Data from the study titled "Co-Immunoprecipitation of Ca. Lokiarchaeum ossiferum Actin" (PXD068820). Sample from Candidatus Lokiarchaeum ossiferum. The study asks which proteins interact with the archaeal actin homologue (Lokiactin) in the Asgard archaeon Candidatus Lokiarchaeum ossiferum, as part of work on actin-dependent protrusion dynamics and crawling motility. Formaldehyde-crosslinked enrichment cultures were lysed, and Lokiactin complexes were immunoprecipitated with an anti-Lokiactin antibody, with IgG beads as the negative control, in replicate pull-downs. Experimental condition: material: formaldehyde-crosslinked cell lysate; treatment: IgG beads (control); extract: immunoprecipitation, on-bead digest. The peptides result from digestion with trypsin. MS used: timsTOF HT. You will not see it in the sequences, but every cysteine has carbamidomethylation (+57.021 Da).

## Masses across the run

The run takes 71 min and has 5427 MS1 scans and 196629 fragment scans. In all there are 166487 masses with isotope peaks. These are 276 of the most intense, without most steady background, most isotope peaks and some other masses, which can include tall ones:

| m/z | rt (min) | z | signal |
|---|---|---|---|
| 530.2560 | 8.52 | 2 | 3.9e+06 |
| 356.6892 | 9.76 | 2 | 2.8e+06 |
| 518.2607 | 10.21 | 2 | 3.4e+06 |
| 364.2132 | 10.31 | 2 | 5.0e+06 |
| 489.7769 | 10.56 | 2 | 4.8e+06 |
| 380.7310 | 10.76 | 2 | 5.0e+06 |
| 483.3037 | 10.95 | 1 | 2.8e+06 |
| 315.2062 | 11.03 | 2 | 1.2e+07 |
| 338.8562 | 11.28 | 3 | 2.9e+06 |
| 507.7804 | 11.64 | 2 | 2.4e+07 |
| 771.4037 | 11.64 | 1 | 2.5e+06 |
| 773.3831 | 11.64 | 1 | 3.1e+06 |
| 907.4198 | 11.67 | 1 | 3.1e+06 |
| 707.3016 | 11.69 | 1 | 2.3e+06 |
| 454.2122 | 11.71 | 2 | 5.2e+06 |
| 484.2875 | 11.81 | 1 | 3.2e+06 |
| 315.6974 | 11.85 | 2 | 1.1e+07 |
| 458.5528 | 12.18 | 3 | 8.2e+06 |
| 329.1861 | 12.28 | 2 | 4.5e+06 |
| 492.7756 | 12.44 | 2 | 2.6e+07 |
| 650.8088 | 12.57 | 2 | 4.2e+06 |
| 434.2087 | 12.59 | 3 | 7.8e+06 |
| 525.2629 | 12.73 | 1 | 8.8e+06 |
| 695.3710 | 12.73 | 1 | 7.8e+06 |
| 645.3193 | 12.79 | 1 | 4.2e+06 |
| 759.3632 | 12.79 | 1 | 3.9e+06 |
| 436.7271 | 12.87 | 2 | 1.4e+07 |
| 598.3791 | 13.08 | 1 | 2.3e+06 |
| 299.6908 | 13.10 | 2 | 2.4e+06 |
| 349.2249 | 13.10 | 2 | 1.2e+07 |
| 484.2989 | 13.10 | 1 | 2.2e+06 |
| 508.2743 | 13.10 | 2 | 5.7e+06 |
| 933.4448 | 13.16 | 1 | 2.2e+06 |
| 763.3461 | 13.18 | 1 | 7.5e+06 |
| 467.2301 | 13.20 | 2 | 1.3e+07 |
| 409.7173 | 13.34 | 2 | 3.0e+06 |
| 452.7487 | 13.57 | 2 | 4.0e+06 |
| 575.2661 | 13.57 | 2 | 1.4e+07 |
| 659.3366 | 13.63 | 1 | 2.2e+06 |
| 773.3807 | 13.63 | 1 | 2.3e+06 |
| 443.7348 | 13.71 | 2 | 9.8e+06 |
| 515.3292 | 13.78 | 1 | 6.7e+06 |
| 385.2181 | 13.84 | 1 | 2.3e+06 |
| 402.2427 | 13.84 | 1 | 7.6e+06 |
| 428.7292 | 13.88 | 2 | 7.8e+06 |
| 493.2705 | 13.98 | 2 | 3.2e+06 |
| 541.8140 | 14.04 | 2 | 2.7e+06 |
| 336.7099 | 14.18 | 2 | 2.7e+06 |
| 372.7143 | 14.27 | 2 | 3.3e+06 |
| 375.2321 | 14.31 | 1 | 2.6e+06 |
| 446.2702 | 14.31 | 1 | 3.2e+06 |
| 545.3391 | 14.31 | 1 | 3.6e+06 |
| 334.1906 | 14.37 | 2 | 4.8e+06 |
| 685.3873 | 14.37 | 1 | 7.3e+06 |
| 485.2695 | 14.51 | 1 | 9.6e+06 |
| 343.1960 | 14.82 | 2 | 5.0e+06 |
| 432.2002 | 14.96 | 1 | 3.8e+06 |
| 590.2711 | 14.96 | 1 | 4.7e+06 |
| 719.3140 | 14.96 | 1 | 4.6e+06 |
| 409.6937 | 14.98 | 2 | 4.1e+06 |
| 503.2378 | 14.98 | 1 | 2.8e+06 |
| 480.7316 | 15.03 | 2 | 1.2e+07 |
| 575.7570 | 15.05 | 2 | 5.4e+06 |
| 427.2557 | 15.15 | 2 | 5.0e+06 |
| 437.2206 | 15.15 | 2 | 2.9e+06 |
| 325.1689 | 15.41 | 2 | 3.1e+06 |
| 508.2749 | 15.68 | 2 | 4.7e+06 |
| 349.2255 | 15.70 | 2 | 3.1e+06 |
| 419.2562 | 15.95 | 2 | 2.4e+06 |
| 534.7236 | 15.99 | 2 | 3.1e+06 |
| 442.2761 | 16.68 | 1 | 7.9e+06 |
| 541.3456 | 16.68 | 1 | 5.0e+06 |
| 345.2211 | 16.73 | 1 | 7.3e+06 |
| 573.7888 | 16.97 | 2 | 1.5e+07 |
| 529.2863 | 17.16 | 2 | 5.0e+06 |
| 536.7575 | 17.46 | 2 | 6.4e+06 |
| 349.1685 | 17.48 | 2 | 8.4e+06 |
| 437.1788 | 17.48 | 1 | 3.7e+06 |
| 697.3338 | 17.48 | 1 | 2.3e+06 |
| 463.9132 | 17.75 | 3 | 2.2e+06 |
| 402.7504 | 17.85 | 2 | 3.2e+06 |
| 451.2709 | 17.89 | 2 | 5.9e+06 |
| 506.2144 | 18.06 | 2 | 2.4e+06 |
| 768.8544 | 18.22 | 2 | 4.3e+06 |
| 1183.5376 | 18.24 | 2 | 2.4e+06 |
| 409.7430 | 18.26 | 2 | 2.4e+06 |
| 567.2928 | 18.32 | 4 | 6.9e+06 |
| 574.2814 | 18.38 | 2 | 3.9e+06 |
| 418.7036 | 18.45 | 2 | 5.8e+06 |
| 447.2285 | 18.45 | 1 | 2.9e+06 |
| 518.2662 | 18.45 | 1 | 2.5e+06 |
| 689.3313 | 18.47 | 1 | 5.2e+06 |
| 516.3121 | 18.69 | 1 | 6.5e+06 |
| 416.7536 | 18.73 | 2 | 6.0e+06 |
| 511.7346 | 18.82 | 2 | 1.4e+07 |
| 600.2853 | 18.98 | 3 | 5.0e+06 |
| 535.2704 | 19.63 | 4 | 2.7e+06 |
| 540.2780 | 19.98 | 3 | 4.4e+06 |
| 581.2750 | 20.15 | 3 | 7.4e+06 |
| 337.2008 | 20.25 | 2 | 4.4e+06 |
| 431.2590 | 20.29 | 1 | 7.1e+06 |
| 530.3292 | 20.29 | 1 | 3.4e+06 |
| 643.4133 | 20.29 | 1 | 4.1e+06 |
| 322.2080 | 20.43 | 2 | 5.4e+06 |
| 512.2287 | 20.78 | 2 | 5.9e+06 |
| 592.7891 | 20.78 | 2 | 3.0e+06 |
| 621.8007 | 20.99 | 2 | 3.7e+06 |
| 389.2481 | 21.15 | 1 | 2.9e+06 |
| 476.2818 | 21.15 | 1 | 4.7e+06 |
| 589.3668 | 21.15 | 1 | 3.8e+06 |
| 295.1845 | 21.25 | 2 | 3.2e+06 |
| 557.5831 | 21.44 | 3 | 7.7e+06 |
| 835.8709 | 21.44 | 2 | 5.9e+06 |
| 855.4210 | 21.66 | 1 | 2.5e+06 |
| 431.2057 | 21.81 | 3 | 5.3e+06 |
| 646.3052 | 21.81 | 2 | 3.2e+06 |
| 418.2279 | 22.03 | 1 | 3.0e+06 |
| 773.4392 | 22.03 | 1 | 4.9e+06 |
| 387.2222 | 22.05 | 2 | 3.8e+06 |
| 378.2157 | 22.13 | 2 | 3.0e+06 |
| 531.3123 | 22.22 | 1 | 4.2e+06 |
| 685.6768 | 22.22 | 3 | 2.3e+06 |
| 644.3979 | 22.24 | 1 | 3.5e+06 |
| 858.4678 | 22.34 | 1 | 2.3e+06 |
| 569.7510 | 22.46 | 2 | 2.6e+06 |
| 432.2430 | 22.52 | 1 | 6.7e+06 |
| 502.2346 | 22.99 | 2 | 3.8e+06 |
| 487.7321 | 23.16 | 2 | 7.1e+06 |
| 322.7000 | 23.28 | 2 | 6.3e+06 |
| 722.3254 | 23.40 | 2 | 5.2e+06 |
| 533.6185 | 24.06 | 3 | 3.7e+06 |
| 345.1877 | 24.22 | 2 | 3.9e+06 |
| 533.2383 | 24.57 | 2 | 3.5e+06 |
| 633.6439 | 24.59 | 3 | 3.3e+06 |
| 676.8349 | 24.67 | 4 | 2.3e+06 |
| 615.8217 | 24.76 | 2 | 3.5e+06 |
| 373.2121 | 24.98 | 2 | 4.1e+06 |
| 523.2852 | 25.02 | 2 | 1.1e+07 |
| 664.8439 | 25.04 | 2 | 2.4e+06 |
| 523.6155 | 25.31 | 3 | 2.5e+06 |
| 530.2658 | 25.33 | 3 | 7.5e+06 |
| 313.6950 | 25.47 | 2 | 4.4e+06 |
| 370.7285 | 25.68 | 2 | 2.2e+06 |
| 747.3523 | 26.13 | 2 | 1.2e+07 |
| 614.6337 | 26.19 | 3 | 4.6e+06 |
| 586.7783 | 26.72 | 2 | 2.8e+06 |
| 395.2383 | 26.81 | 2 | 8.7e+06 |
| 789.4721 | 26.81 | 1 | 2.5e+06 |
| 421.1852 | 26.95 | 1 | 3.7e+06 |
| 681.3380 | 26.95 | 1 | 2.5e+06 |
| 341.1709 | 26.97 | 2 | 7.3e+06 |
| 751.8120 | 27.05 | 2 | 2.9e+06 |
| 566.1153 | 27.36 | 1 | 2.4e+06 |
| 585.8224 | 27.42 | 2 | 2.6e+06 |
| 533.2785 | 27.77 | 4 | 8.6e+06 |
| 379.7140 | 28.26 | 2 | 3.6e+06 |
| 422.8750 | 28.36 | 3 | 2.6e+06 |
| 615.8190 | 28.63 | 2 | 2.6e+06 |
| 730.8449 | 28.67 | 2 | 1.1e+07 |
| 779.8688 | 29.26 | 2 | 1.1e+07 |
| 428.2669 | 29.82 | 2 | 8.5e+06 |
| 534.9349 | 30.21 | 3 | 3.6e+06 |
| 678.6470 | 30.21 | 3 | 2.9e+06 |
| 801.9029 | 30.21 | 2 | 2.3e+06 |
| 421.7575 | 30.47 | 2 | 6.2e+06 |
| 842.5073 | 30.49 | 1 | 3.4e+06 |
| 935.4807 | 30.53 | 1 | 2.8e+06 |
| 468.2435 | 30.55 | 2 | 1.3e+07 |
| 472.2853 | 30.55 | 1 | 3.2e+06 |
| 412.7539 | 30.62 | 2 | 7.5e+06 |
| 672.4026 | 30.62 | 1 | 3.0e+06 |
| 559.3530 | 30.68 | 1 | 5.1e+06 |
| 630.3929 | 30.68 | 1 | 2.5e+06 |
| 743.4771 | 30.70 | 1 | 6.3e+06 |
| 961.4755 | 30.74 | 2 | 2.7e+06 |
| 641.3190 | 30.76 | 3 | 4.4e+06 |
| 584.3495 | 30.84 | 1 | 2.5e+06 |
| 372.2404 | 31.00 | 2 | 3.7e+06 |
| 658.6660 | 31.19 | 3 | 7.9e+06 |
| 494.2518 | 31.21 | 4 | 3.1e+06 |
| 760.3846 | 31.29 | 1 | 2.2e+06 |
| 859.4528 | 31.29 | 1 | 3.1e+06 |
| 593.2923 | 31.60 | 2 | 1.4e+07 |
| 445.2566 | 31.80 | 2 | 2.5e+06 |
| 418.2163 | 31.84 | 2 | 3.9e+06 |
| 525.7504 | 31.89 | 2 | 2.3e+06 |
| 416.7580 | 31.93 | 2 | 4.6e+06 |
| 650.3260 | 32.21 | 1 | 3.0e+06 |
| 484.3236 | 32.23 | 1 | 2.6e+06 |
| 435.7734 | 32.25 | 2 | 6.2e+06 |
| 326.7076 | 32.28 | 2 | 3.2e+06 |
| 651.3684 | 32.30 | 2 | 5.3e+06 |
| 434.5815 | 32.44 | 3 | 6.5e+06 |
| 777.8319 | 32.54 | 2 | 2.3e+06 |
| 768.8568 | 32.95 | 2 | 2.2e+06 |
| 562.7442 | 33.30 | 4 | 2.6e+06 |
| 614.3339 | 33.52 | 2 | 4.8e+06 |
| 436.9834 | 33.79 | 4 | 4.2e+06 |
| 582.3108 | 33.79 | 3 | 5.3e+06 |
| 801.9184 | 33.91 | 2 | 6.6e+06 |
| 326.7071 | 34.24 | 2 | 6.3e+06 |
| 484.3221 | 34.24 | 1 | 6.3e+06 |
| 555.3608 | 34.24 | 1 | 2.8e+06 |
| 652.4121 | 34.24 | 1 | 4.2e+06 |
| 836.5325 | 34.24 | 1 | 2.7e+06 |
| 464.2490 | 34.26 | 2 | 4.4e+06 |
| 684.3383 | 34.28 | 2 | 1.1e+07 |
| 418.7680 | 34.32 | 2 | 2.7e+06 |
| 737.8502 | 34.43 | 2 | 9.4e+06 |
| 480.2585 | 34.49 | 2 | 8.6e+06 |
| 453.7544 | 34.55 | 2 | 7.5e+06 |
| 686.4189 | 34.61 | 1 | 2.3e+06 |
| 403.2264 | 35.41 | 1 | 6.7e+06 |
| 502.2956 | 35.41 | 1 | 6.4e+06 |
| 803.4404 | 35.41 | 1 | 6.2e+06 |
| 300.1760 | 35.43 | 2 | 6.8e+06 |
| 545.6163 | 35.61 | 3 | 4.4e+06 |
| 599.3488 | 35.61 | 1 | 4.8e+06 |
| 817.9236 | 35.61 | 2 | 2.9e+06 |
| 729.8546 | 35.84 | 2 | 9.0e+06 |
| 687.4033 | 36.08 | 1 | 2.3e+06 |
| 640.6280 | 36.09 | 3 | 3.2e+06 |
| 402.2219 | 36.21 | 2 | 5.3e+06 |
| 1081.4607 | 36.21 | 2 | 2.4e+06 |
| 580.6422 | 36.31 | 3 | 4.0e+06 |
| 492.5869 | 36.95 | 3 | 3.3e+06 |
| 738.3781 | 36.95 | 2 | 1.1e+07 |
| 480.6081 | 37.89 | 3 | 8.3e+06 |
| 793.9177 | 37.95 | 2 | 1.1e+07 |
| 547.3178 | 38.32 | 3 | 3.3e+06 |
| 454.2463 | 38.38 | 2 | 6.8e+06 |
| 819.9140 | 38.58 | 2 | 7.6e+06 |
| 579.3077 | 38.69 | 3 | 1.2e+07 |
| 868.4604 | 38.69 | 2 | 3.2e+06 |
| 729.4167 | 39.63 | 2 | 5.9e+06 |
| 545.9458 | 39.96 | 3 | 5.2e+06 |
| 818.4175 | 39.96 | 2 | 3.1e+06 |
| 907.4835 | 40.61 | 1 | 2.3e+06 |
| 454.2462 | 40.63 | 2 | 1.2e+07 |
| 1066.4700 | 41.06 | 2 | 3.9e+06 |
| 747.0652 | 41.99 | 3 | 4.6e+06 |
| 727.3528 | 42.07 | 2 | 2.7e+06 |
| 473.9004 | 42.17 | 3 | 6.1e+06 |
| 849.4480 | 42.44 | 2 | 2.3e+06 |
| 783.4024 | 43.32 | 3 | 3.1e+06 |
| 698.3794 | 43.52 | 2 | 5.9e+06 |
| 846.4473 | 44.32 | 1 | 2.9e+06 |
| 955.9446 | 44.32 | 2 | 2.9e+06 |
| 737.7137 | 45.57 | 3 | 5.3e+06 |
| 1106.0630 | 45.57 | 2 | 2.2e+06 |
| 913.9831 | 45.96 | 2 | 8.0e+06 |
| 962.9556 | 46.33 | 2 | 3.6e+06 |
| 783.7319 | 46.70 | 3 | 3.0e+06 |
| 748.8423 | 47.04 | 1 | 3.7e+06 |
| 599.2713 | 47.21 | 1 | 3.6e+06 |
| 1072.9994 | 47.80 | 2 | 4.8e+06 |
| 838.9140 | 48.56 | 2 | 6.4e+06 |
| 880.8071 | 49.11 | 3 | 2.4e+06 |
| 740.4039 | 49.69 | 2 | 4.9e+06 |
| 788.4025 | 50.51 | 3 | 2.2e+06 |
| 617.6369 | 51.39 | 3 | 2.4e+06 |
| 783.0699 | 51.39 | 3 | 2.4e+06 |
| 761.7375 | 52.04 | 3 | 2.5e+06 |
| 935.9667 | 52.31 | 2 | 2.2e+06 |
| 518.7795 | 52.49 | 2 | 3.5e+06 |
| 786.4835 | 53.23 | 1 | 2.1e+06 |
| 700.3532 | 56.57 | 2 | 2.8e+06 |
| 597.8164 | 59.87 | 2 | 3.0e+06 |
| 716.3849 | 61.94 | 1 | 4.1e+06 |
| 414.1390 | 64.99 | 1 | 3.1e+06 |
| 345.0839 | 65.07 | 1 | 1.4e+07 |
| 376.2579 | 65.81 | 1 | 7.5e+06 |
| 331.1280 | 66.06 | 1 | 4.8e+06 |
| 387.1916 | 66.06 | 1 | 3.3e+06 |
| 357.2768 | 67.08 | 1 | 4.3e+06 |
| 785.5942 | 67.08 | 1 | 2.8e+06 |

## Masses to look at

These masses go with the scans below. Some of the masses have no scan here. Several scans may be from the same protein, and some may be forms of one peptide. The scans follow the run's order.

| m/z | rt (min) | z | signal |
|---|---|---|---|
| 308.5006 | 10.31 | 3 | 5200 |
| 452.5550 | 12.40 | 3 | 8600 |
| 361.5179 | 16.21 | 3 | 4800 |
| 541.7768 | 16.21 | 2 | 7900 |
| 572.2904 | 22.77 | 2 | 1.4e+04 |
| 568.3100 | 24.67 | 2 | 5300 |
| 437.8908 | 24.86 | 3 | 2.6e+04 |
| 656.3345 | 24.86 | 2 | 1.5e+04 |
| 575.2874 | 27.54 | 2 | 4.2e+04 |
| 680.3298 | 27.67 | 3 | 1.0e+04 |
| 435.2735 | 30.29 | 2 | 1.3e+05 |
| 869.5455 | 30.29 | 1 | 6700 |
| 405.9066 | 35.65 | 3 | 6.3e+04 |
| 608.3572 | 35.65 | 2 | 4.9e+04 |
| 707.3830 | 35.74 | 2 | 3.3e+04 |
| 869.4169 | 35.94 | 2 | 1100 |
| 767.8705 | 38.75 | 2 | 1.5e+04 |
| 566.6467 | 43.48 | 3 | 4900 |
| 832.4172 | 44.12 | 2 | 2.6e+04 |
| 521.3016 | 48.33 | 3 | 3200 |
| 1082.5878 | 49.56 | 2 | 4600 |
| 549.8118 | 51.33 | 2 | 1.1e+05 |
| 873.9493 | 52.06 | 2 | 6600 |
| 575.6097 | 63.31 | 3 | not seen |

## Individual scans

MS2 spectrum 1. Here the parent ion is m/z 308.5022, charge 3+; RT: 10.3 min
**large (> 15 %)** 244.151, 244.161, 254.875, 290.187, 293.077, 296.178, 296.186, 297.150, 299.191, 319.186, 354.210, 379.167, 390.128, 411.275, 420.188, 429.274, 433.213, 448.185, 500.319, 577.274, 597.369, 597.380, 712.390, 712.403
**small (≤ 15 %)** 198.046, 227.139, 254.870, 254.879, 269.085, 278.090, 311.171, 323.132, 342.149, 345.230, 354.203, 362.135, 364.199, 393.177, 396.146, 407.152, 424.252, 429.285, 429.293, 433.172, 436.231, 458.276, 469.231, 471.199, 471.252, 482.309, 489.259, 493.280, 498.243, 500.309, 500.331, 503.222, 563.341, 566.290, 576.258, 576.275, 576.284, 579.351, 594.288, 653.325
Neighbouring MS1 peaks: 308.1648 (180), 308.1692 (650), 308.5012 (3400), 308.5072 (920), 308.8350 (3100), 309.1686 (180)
Fragment assignments: 227.139 y2-NH3 | 244.161 y2 | 299.191 y6++ | 407.152 b4-NH3 | 411.275 y4-H2O | 429.285 y4 | 500.319 y5 | 597.369 y6 | 712.403 y7
Hits:
#1 NPDPAGKPK	0.98

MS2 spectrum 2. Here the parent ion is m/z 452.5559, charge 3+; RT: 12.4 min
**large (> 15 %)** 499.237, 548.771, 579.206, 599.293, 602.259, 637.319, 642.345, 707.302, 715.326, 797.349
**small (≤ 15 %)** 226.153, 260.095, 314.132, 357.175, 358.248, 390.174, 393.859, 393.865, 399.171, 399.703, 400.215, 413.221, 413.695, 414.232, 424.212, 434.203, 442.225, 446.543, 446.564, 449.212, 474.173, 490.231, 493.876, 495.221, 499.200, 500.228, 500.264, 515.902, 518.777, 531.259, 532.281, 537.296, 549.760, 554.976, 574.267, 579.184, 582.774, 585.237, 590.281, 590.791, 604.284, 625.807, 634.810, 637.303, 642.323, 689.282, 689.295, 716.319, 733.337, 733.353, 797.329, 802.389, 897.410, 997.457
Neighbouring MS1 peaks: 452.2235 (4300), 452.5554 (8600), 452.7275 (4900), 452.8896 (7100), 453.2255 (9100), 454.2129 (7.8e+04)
Fragment assignments: 390.174 y6-H2O++ | 399.171 y6++ | 413.221 y3 | 442.225 b5-H2O | 446.543 precursor-H2O+++ | 490.231 y8-H2O++ | 499.237 y8++ | 500.264 y4 | 548.771 y9++ | 590.281 y10-H2O++ | 590.791 y10-NH3++ | 599.293 y10++ | 625.807 y11-H2O++ | 634.810 y11++ | 637.319 y5 | 797.349 y6 | 997.457 y8
Hits:
#1 SATVTVCHSHTR	0.99

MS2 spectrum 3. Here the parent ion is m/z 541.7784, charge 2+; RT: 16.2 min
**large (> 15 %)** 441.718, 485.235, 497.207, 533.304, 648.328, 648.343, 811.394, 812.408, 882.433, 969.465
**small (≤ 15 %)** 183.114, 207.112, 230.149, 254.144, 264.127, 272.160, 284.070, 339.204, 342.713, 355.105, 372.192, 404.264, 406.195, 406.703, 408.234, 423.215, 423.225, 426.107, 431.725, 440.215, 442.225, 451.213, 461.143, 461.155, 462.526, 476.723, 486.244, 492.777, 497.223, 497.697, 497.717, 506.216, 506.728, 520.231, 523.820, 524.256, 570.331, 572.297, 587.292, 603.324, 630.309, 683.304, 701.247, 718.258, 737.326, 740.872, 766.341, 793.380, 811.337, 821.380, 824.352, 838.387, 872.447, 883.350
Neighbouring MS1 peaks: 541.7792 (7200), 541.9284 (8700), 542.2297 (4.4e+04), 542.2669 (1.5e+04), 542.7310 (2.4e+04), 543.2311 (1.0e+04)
Fragment assignments: 183.114 b2-H2O | 272.160 b3 | 404.264 y3 | 406.195 y6++ | 441.718 y7++ | 476.723 y8-NH3++ | 485.235 y8++ | 533.304 y4 | 630.309 y5-H2O | 648.328 y5 | 793.380 y6-H2O | 811.394 y6 | 882.433 y7 | 969.465 y8
Hits:
#1 ISAYDETRK	0.99

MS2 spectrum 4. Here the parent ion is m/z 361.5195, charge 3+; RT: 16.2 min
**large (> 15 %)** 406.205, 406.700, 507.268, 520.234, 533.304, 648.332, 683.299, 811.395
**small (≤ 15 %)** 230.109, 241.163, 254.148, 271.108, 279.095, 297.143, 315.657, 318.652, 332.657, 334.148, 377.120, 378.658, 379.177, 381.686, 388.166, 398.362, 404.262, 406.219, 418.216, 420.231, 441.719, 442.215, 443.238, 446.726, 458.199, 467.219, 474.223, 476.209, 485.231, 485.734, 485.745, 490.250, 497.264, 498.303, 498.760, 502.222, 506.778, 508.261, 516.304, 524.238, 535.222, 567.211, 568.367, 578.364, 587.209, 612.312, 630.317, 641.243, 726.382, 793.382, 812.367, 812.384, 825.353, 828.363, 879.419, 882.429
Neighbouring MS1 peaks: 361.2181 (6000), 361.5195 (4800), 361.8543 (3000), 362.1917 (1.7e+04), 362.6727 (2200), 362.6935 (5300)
Same neutral mass as scan 3, in a different charge state and at about the same time. Recurring here: that scan's y3, y4, y5, y6, y6++, y7, y7++ and y8++.
Fragment assignments: 254.148 b3-H2O | 404.262 y3 | 406.205 y6++ | 441.719 y7++ | 485.231 y8++ | 502.222 internal-DETR | 533.304 y4 | 630.317 y5-H2O | 648.332 y5 | 793.382 y6-H2O | 811.395 y6 | 882.429 y7
Hits:
#1 ISAYDETRK	0.99

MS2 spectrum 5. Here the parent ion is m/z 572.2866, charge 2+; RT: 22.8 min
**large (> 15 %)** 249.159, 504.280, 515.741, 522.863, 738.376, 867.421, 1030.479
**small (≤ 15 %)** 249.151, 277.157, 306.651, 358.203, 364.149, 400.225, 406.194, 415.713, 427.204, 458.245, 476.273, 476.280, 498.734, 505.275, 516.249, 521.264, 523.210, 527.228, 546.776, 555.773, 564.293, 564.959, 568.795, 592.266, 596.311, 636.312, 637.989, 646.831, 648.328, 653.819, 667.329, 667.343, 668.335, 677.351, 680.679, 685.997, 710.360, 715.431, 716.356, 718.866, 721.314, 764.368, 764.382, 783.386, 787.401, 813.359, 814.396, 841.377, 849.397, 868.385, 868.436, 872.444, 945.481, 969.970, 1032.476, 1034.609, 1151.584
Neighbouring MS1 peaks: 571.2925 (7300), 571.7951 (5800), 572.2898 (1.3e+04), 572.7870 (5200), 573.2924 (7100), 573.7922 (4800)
Fragment assignments: 249.159 a2 | 277.157 b2 | 358.203 y3-H2O | 364.149 internal-YEA | 406.194 b3 | 504.280 y4 | 515.741 y8++ | 667.343 y5 | 738.376 y6 | 849.397 y7-H2O | 867.421 y7 | 1030.479 y8
Hits:
#1 LYEAYQQTK	0.99

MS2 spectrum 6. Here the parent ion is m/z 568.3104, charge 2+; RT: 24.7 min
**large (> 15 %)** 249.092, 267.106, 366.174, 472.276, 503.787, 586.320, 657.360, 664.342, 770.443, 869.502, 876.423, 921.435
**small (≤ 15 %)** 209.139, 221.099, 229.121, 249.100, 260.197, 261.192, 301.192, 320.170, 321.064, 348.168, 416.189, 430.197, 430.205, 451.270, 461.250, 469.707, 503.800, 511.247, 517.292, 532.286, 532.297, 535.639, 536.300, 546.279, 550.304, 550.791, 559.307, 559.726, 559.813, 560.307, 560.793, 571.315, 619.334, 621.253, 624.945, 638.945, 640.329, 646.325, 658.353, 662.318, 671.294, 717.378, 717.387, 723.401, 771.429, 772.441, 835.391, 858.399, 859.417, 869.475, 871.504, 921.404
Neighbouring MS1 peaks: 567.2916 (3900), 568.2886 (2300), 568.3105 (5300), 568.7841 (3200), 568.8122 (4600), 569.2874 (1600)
Fragment assignments: 249.100 b2-H2O | 260.197 y2 | 267.106 b2 | 348.168 b3-H2O | 366.174 b3 | 430.197 b8-NH3++ | 461.250 b4-H2O | 472.276 y4 | 503.787 y9++ | 532.286 b5-H2O | 550.304 b5 | 559.307 precursor-H2O++ | 559.813 precursor-H2O++ iso1 | 586.320 y5 | 640.329 y6-NH3 | 646.325 b6-H2O | 657.360 y6 | 664.342 b6 | 770.443 y7 | 858.399 b8-H2O | 869.502 y8 | 876.423 b8
Hits:
#1 EHVIANPDLK	0.99

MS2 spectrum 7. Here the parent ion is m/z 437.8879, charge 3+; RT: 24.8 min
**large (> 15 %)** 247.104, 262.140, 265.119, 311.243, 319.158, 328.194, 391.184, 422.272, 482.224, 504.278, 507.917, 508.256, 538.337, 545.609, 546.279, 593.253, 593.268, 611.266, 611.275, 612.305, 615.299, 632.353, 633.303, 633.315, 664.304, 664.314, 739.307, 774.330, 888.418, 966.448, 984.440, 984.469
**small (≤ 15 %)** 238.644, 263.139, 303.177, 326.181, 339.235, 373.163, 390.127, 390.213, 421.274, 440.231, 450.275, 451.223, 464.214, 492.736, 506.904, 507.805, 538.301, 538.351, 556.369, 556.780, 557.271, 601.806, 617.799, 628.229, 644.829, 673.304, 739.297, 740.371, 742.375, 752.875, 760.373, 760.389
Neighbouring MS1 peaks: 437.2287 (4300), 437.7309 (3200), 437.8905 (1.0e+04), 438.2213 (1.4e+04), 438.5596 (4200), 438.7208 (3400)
Fragment assignments: 319.158 y3 | 328.194 b3 | 464.214 y4-H2O | 482.224 y4 | 492.736 y8++ | 538.337 b5 | 556.780 y9++ | 593.253 y5-H2O | 611.266 y5 | 612.305 y10-NH3++ | 774.330 y6 | 966.448 y8-H2O | 984.469 y8
Hits:
#1 AQKPIYEYDGK	0.99

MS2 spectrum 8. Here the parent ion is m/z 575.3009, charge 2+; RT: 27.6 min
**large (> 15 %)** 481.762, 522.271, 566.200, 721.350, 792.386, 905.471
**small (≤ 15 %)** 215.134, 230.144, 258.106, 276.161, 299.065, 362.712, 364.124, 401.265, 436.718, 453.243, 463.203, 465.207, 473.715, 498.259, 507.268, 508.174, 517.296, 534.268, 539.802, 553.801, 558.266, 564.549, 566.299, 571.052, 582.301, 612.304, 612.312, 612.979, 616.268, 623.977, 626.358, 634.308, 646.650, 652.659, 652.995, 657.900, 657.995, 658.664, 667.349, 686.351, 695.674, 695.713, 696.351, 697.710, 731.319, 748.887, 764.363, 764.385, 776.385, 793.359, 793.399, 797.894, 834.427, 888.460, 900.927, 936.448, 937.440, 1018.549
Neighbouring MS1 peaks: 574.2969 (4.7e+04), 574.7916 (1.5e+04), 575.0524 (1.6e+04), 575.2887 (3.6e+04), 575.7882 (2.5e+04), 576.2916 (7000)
Fragment assignments: 276.161 y2 | 453.243 y8++ | 566.299 precursor-H2O++ | 634.308 y5 | 721.350 y6 | 792.386 y7 | 905.471 y8 | 1018.549 y9
Hits:
#1 MLIASEQTTR	0.99

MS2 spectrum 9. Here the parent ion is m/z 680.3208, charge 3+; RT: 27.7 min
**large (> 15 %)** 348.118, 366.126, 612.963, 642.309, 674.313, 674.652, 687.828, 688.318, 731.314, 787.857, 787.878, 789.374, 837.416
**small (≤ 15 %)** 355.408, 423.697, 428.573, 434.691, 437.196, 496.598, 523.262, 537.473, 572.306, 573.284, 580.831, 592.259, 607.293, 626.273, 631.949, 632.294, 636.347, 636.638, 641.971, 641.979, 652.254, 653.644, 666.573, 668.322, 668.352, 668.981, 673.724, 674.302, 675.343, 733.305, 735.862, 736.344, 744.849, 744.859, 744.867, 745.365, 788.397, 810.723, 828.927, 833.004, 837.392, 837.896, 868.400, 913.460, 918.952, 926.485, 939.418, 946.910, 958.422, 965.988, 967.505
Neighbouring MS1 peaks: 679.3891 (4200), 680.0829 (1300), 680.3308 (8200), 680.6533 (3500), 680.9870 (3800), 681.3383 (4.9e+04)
Fragment assignments: 348.118 b3-H2O | 366.126 b3 | 434.691 y7++ | 612.963 y16+++ | 626.273 y5-H2O | 641.979 y17+++ | 642.309 y17+++ iso1 | 674.313 precursor-H2O+++ | 674.652 precursor-NH3+++ | 687.828 y12++ | 731.314 y6 | 735.862 y13-NH3++ | 787.878 y14++ | 837.416 y15++ | 918.952 y16++ | 939.418 y8 | 946.910 b17++
Hits:
#1 DSYVSINHALAHSCAHEK	0.90

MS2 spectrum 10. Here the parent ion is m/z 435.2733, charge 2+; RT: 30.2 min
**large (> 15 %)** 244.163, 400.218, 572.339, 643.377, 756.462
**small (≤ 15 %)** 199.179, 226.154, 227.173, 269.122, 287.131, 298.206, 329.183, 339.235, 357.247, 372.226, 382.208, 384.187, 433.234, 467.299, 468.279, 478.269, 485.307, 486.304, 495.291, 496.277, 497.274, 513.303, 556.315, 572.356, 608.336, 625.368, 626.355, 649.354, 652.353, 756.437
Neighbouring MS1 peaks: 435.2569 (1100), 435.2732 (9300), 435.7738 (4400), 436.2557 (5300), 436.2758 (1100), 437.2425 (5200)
Fragment assignments: 199.179 a2 | 226.154 y2-H2O | 227.173 b2 | 244.163 y2 | 329.183 internal-SQI | 357.247 y3 | 400.218 internal-LASQ | 467.299 y4-H2O | 468.279 y4-NH3 | 485.307 y4 | 495.291 b5-H2O | 496.277 b5-NH3 | 513.303 b5 | 572.339 y5 | 625.368 y6-H2O | 626.355 y6-NH3 | 643.377 y6 | 756.462 y7
Hits:
#1 LLASQIPK	0.99

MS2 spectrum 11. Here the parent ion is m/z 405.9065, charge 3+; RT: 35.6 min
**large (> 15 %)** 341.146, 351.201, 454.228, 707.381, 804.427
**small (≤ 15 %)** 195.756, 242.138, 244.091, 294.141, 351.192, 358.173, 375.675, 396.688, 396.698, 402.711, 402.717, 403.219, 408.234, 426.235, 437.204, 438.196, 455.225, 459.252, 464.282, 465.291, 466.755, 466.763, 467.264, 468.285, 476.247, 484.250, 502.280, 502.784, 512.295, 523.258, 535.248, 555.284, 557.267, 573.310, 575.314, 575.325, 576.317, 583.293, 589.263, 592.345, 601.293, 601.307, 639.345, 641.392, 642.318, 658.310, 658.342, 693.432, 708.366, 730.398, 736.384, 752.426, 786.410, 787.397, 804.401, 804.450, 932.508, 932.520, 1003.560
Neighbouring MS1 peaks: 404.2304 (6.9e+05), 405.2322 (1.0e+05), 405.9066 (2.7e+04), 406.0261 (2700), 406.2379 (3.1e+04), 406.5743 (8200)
Fragment assignments: 244.091 internal-DQ | 341.146 internal-PDQ | 351.201 y3 | 402.717 y7++ | 454.228 internal-PDQL | 464.282 y4 | 466.763 y8++ | 502.280 y9++ | 575.314 y5-NH3 | 592.345 y5 | 707.381 y6 | 752.426 b7 | 786.410 y7-H2O | 787.397 y7-NH3 | 804.427 y7 | 932.520 y8 | 1003.560 y9
Hits:
#1 LVAKPDQLFGK	0.99

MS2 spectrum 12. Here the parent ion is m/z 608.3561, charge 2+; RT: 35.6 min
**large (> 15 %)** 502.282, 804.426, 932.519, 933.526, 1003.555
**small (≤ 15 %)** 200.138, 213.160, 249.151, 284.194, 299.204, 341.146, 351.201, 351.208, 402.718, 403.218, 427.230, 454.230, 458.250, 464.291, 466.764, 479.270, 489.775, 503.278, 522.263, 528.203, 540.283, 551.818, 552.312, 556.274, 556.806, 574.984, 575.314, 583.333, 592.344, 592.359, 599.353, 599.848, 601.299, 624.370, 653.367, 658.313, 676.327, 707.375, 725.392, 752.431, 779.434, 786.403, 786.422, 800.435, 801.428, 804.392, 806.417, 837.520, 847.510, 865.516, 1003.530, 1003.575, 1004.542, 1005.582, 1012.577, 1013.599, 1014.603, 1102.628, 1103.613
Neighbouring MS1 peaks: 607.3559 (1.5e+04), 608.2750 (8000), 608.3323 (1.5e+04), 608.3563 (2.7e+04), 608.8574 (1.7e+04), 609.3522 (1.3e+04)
Same neutral mass as scan 11, in a different charge state and at about the same time. The peaks in common include scan 11's y5, y6, y7, y7++, y8, y8++, y9 and y9++.
Fragment assignments: 200.138 internal-AK | 213.160 b2 | 284.194 b3 | 341.146 internal-PDQ | 351.201 y3 | 402.718 y7++ | 454.230 internal-PDQL | 458.250 y8-NH3++ | 464.291 y4 | 466.764 y8++ | 502.282 y9++ | 551.818 y10++ | 575.314 y5-NH3 | 592.344 y5 | 599.353 precursor-H2O++ | 599.848 precursor-NH3++ | 601.299 internal-PDQLF | 624.370 b6 | 707.375 y6 | 752.431 b7 | 786.422 y7-H2O | 804.426 y7 | 837.520 a8 | 847.510 b8-H2O | 865.516 b8 | 932.519 y8 | 933.526 y8 iso1 | 1003.555 y9 | 1012.577 b9 | 1102.628 y10
Hits:
#1 LVAKPDQLFGK	0.99

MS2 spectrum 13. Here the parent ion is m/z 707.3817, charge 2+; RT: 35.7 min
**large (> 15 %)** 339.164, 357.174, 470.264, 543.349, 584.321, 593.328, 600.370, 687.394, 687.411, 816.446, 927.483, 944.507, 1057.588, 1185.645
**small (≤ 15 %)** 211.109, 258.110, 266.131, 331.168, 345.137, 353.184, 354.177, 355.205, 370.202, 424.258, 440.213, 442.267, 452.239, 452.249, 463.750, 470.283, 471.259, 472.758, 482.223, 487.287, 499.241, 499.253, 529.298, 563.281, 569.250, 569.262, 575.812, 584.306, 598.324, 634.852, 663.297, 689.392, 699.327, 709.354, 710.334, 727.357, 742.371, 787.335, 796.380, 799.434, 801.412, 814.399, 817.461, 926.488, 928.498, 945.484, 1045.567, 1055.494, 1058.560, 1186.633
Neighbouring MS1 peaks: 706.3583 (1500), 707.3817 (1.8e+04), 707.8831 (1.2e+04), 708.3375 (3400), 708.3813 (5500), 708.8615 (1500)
Fragment assignments: 211.109 b2-H2O | 258.110 internal-QE | 339.164 b3-H2O | 357.174 b3 | 442.267 a4 | 452.249 b4-H2O | 463.750 y9-H2O++ | 470.264 b4 | 472.758 y9++ | 499.253 internal-QLQE | 529.298 y10++ | 543.349 y5 | 584.321 y11-H2O++ | 593.328 y11++ | 598.324 b5 | 600.370 y6 | 687.411 y7 | 709.354 b6-H2O | 710.334 b6-NH3 | 727.357 b6 | 796.380 b7-H2O | 799.434 y8-NH3 | 814.399 b7 | 816.446 y8 | 926.488 y9-H2O | 927.483 y9-NH3 | 944.507 y9 | 1055.494 b10 | 1057.588 y10 | 1185.645 y11
Hits:
#1 EVQLQESGPSLVK	0.99

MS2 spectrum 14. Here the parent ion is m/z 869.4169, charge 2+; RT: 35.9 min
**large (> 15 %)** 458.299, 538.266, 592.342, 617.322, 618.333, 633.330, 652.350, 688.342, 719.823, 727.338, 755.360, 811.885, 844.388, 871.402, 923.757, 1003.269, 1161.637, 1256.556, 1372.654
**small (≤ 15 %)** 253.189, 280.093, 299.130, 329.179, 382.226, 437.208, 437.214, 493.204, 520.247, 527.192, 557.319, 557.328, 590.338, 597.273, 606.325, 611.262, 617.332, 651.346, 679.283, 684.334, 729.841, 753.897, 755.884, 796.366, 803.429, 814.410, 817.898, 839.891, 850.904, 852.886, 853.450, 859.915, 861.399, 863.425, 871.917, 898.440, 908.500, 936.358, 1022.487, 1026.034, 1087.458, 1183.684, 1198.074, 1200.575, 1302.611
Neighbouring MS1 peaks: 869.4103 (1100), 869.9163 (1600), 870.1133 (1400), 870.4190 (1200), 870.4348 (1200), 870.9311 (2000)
Fragment assignments: 437.214 b4 | 520.247 b5-H2O | 538.266 b5 | 633.330 b6-H2O | 651.346 b6 | 755.360 y13++ | 796.366 y7 | 811.885 y14++ | 814.410 b7 | 1200.575 y10 | 1372.654 y12
Hits:
#1 DIHATIYQSYADANR	0.99

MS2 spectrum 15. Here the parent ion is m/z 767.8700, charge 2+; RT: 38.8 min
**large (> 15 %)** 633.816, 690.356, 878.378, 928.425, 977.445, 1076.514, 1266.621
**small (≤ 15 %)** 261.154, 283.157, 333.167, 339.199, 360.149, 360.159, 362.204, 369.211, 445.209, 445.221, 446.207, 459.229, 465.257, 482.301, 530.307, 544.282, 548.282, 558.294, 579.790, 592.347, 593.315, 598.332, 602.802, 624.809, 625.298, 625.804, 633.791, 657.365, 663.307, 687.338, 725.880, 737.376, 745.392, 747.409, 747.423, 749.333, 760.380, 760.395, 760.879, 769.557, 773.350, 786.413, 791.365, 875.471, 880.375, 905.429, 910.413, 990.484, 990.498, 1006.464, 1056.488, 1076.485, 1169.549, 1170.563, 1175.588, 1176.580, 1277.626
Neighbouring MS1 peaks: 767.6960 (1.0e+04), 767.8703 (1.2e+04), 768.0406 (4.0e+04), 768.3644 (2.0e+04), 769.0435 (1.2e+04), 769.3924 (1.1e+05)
Fragment assignments: 360.159 b3 | 459.229 b4 | 558.294 b5 | 657.365 b6 | 749.333 y6 | 786.413 b7 | 878.378 y7 | 977.445 y8 | 1076.514 y9 | 1175.588 y10
Hits:
#1 IDMVVVEDTEEQK	0.90

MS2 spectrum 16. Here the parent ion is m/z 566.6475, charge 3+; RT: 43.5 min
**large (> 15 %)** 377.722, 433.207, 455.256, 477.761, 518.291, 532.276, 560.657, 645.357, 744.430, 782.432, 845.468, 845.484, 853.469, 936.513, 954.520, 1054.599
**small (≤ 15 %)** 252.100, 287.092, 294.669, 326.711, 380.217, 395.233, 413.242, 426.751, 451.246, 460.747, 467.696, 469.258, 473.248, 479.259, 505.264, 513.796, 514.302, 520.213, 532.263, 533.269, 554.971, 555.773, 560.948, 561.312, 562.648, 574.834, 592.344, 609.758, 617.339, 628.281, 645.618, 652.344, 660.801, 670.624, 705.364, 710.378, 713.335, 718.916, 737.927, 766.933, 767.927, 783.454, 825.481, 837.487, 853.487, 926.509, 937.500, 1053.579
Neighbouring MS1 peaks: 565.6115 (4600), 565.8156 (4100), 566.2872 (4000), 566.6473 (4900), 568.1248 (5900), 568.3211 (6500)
Fragment assignments: 433.207 y4 | 477.761 b9++ | 518.291 b10-H2O++ | 532.276 y5 | 560.657 precursor-H2O+++ | 574.834 b11-H2O++ | 592.344 y12++ | 645.357 y6 | 710.378 b14-NH3++ | 718.916 b14++ | 744.430 y7 | 766.933 y15-H2O++ | 782.432 b7 | 825.481 a8 | 845.468 y8 | 853.469 b8 | 936.513 b9-H2O | 937.500 b9-NH3 | 954.520 b9 | 1053.579 b10
Hits:
#1 FNRPPGLATVLVGNDK	0.99

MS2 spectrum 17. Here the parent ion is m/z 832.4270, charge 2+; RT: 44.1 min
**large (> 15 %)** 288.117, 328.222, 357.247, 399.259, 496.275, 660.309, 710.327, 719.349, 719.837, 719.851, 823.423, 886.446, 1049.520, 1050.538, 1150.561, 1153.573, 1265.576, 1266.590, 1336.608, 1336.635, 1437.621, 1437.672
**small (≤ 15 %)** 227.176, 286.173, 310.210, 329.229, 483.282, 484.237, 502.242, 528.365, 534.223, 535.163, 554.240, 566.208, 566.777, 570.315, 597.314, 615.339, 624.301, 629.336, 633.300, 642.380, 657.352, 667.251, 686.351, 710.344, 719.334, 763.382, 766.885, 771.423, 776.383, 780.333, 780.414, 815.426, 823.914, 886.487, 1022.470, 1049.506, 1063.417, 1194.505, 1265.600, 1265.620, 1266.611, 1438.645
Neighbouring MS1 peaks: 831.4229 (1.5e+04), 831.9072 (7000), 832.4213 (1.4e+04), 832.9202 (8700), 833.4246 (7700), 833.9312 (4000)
Fragment assignments: 227.176 b2 | 286.173 internal-ITA | 288.117 internal-TAD | 310.210 b3-H2O | 328.222 b3 | 357.247 y3 | 399.259 b4 | 496.275 b5-H2O | 566.777 y10-H2O++ | 597.314 b6-H2O | 615.339 b6 | 624.301 y11-H2O++ | 633.300 y11++ | 642.380 y6 | 660.309 y12-NH3++ | 710.344 y13-H2O++ | 719.334 y13++ | 766.885 y14-H2O++ | 771.423 y7 | 823.423 precursor-H2O++ | 823.914 precursor-NH3++ | 886.446 y8 | 1022.470 b9 | 1049.520 y9 | 1150.561 y10 | 1194.505 b11 | 1265.600 y11 | 1266.611 y11 iso1 | 1336.635 y12 | 1437.672 y13
Hits:
#1 IITADTYDEDGLPIK	0.99

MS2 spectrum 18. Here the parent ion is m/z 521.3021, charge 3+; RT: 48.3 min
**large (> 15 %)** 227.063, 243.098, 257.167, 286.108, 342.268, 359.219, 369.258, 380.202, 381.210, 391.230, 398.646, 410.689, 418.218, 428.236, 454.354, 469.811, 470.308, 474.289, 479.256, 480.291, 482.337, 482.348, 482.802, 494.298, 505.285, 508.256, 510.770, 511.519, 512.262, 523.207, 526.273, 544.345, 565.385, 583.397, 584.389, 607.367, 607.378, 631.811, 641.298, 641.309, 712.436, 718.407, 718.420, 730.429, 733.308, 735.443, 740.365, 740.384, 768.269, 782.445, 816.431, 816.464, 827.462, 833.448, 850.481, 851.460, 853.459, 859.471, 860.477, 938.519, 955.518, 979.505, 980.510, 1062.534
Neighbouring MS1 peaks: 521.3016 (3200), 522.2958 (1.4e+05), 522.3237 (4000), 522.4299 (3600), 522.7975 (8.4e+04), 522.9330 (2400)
Fragment assignments: 359.219 y6-H2O++ | 369.258 b3 | 381.210 y3 | 482.348 b4 | 494.298 y4 | 565.385 b5-H2O | 583.397 b5 | 607.378 y5 | 712.436 b6 | 718.420 y6-NH3 | 735.443 y6 | 827.462 b7 | 833.448 y7-NH3 | 850.481 y7 | 955.518 b8 | 979.505 y8 | 980.510 y8 iso1 | 1062.534 y9-H2O
Hits:
#1 RVLLTEDQILSFK	0.99

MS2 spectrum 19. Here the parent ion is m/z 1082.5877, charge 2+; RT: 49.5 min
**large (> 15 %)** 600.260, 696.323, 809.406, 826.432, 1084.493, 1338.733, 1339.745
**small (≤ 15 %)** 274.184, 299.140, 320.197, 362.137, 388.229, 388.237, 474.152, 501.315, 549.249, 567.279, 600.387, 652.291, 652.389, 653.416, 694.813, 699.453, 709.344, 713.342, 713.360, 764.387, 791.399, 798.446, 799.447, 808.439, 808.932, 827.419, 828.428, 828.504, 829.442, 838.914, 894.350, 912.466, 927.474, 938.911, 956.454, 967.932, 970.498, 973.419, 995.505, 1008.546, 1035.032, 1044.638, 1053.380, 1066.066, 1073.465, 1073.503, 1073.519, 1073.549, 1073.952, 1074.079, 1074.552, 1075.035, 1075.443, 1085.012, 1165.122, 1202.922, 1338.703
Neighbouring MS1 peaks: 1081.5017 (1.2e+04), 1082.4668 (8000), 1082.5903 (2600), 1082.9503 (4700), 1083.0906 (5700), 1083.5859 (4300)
Fragment assignments: 388.229 y3 | 501.315 y4 | 600.387 y5 | 696.323 b6-NH3 | 699.453 y6 | 713.342 b6 | 809.406 b7-NH3 | 826.432 b7 | 828.504 y7 | 1074.079 precursor-NH3++ | 1338.733 y12 | 1339.745 y12 iso1
Hits:
#1 LLEENNIPIDGQEVVIVNR	0.90

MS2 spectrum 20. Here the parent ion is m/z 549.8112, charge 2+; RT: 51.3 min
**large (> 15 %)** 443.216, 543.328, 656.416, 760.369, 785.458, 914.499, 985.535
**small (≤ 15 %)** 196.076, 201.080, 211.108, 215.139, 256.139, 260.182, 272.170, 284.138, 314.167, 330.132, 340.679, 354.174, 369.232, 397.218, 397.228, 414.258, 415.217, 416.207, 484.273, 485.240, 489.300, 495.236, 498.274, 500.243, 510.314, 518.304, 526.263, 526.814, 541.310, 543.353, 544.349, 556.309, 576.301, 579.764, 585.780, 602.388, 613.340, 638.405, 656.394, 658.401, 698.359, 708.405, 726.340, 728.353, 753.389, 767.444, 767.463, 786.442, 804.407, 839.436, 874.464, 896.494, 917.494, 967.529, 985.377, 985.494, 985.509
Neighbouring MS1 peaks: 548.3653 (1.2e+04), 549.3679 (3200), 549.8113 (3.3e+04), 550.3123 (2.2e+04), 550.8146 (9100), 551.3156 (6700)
Fragment assignments: 272.170 y4++ | 284.138 internal-PW | 314.167 b3 | 330.132 internal-AEE | 415.217 a4 | 443.216 b4 | 484.273 y8-H2O++ | 541.310 precursor-NH3++ | 543.328 y4 | 656.416 y5 | 767.444 y6-H2O | 785.458 y6 | 839.436 b7 | 896.494 y7-H2O | 914.499 y7 | 967.529 y8-H2O | 985.535 y8
Hits:
#1 LAEELPWLK	0.99

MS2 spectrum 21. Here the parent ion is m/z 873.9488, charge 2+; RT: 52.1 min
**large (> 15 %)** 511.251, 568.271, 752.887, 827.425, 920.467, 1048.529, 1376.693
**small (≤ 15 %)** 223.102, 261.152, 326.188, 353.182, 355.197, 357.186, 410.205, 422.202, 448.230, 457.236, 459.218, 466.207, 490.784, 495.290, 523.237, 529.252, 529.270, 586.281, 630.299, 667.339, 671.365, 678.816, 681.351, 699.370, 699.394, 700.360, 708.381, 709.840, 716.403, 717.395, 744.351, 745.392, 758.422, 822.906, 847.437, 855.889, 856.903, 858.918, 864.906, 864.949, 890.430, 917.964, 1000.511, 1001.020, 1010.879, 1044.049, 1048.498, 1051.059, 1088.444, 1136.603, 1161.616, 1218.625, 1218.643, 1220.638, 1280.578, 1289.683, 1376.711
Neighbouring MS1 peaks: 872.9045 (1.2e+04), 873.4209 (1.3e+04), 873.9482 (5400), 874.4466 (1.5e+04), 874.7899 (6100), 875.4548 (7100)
Fragment assignments: 353.182 b3-H2O | 448.230 y3 | 511.251 b5-H2O | 529.270 b5 | 568.271 b6-H2O | 586.281 b6 | 681.351 b7-H2O | 699.370 b7 | 708.381 y5 | 752.887 y13++ | 827.425 b8 | 864.949 precursor-H2O++ | 920.467 y7 | 1048.529 y8 | 1161.616 y9 | 1218.625 y10 | 1289.683 y11 | 1376.693 y12
Hits:
#1 ELQSAGLQPDFLICR	0.99

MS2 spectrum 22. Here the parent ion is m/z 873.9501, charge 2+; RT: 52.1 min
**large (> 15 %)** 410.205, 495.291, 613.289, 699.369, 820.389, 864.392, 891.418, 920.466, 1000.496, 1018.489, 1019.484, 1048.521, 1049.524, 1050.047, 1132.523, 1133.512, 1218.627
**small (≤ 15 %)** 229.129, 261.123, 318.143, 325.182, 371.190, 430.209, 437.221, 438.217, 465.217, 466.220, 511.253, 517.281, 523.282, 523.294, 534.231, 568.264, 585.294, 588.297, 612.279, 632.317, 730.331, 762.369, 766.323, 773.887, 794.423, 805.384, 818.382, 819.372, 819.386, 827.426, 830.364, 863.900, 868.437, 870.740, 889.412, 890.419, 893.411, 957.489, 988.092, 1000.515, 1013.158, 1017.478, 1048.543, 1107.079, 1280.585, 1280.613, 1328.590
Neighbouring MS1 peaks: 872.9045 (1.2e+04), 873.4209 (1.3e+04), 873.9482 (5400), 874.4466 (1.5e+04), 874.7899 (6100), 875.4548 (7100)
Same precursor as scan 21 and at about the same time. Shared peaks include scan 21's b7, b8, y7, y8 and y10.
Fragment assignments: 371.190 b3 | 511.253 b5-H2O | 699.369 b7 | 827.426 b8 | 920.466 y7 | 1048.521 y8 | 1049.524 y8 iso1 | 1218.627 y10
Hits:
#1 ELQSAGLQPDFLICR	0.90

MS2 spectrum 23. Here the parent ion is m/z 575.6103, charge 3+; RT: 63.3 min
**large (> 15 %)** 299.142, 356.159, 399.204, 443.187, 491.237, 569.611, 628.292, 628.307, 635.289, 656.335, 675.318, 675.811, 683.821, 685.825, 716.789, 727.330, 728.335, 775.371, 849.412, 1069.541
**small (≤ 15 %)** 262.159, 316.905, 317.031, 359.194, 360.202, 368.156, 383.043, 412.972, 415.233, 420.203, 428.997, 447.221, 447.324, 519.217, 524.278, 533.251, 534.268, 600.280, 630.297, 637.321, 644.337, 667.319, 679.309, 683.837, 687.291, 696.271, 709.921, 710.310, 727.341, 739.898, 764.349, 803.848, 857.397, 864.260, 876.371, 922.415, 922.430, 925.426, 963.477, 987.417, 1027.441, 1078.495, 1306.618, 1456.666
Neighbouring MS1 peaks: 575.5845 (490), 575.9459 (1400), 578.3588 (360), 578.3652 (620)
Fragment assignments: 359.194 b4 | 420.203 y4 | 491.237 y5 | 569.611 precursor-H2O+++ | 628.292 y6 | 635.289 y11++ | 656.335 b7 | 675.318 y12-NH3++ | 683.821 y12++ | 727.341 y13++ | 775.371 y7 | 922.430 y8
Hits:
#1 TGLSPAEFFFHAMGGR	0.99

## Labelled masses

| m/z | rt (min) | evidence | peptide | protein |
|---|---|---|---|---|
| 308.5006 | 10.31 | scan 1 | NPDPAGKPK | ATP citrate synthase (A0ABY6HKG4) |
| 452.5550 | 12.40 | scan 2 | SATVTVCHSHTR | folD |
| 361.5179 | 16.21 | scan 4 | ISAYDETRK | CTP synthase (glutamine hydrolyzing) (A0ABY6HQA9) |
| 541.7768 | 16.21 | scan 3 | ISAYDETRK | CTP synthase (glutamine hydrolyzing) (A0ABY6HQA9) |
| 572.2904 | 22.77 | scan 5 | LYEAYQQTK | CTP synthase (glutamine hydrolyzing) (A0ABY6HQA9) |
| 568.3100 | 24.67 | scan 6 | EHVIANPDLK | CTP synthase (glutamine hydrolyzing) (A0ABY6HQA9) |
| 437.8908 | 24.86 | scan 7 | AQKPIYEYDGK | ATP citrate synthase (A0ABY6HKG4) |
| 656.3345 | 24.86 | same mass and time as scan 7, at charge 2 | AQKPIYEYDGK | ATP citrate synthase (A0ABY6HKG4) |
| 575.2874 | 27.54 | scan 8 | MLIASEQTTR | VWFA domain-containing protein (A0ABY6HYV6) |
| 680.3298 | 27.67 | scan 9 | DSYVSINHALAHSCAHEK | CTP synthase (glutamine hydrolyzing) (A0ABY6HQA9) |
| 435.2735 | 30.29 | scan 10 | LLASQIPK | ATP citrate synthase (A0ABY6HKG4) |
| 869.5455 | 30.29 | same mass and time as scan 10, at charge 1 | LLASQIPK | ATP citrate synthase (A0ABY6HKG4) |
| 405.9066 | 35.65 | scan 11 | LVAKPDQLFGK | ATP citrate synthase (A0ABY6HKG4) |
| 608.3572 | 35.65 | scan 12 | LVAKPDQLFGK | ATP citrate synthase (A0ABY6HKG4) |
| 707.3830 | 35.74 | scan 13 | EVQLQESGPSLVK | - |
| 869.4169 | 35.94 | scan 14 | DIHATIYQSYADANR | rpo1N |
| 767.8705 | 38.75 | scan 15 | IDMVVVEDTEEQK | 30S ribosomal protein S7 (A0ABY6HS41) |
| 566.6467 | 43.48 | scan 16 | FNRPPGLATVLVGNDK | folD |
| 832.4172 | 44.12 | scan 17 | IITADTYDEDGLPIK | rpo1N |
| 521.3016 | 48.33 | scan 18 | RVLLTEDQILSFK | rpo1N |
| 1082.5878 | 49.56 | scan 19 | LLEENNIPIDGQEVVIVNR | folD |
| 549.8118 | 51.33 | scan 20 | LAEELPWLK | ATP citrate synthase (A0ABY6HKG4) |
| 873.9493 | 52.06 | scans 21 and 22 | ELQSAGLQPDFLICR | CTP synthase (glutamine hydrolyzing) (A0ABY6HQA9) |
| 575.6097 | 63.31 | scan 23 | TGLSPAEFFFHAMGGR | rpo1N |

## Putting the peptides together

- Scans 1, 7, 10, 11, 12 and 20: 5 peptides of ATP citrate synthase (NEF87_000073, A0ABY6HKG4). These scans cover residues 2-12, 14-21, 44-52, 56-66 and 332-340 of its 427 residues.
- Scans 2, 16 and 19: 3 peptides of Bifunctional protein FolD (folD, A0ABY6HMG5). These scans cover residues 30-45, 151-169 and 185-196 of its 287 residues.
- Scans 3, 4, 5, 6, 9, 21 and 22: 5 peptides of CTP synthase (glutamine hydrolyzing) (NEF87_001357, A0ABY6HQA9). These scans cover residues 217-231, 253-262, 327-344, 466-474 and 501-509 of its 554 residues.
- Scans 14, 17, 18 and 23: 4 peptides of DNA-directed RNA polymerase subunit Rpo1N (rpo1N, A0ABY6HPN1). These scans cover residues 6-20, 82-94, 648-662 and 779-794 of its 1026 residues.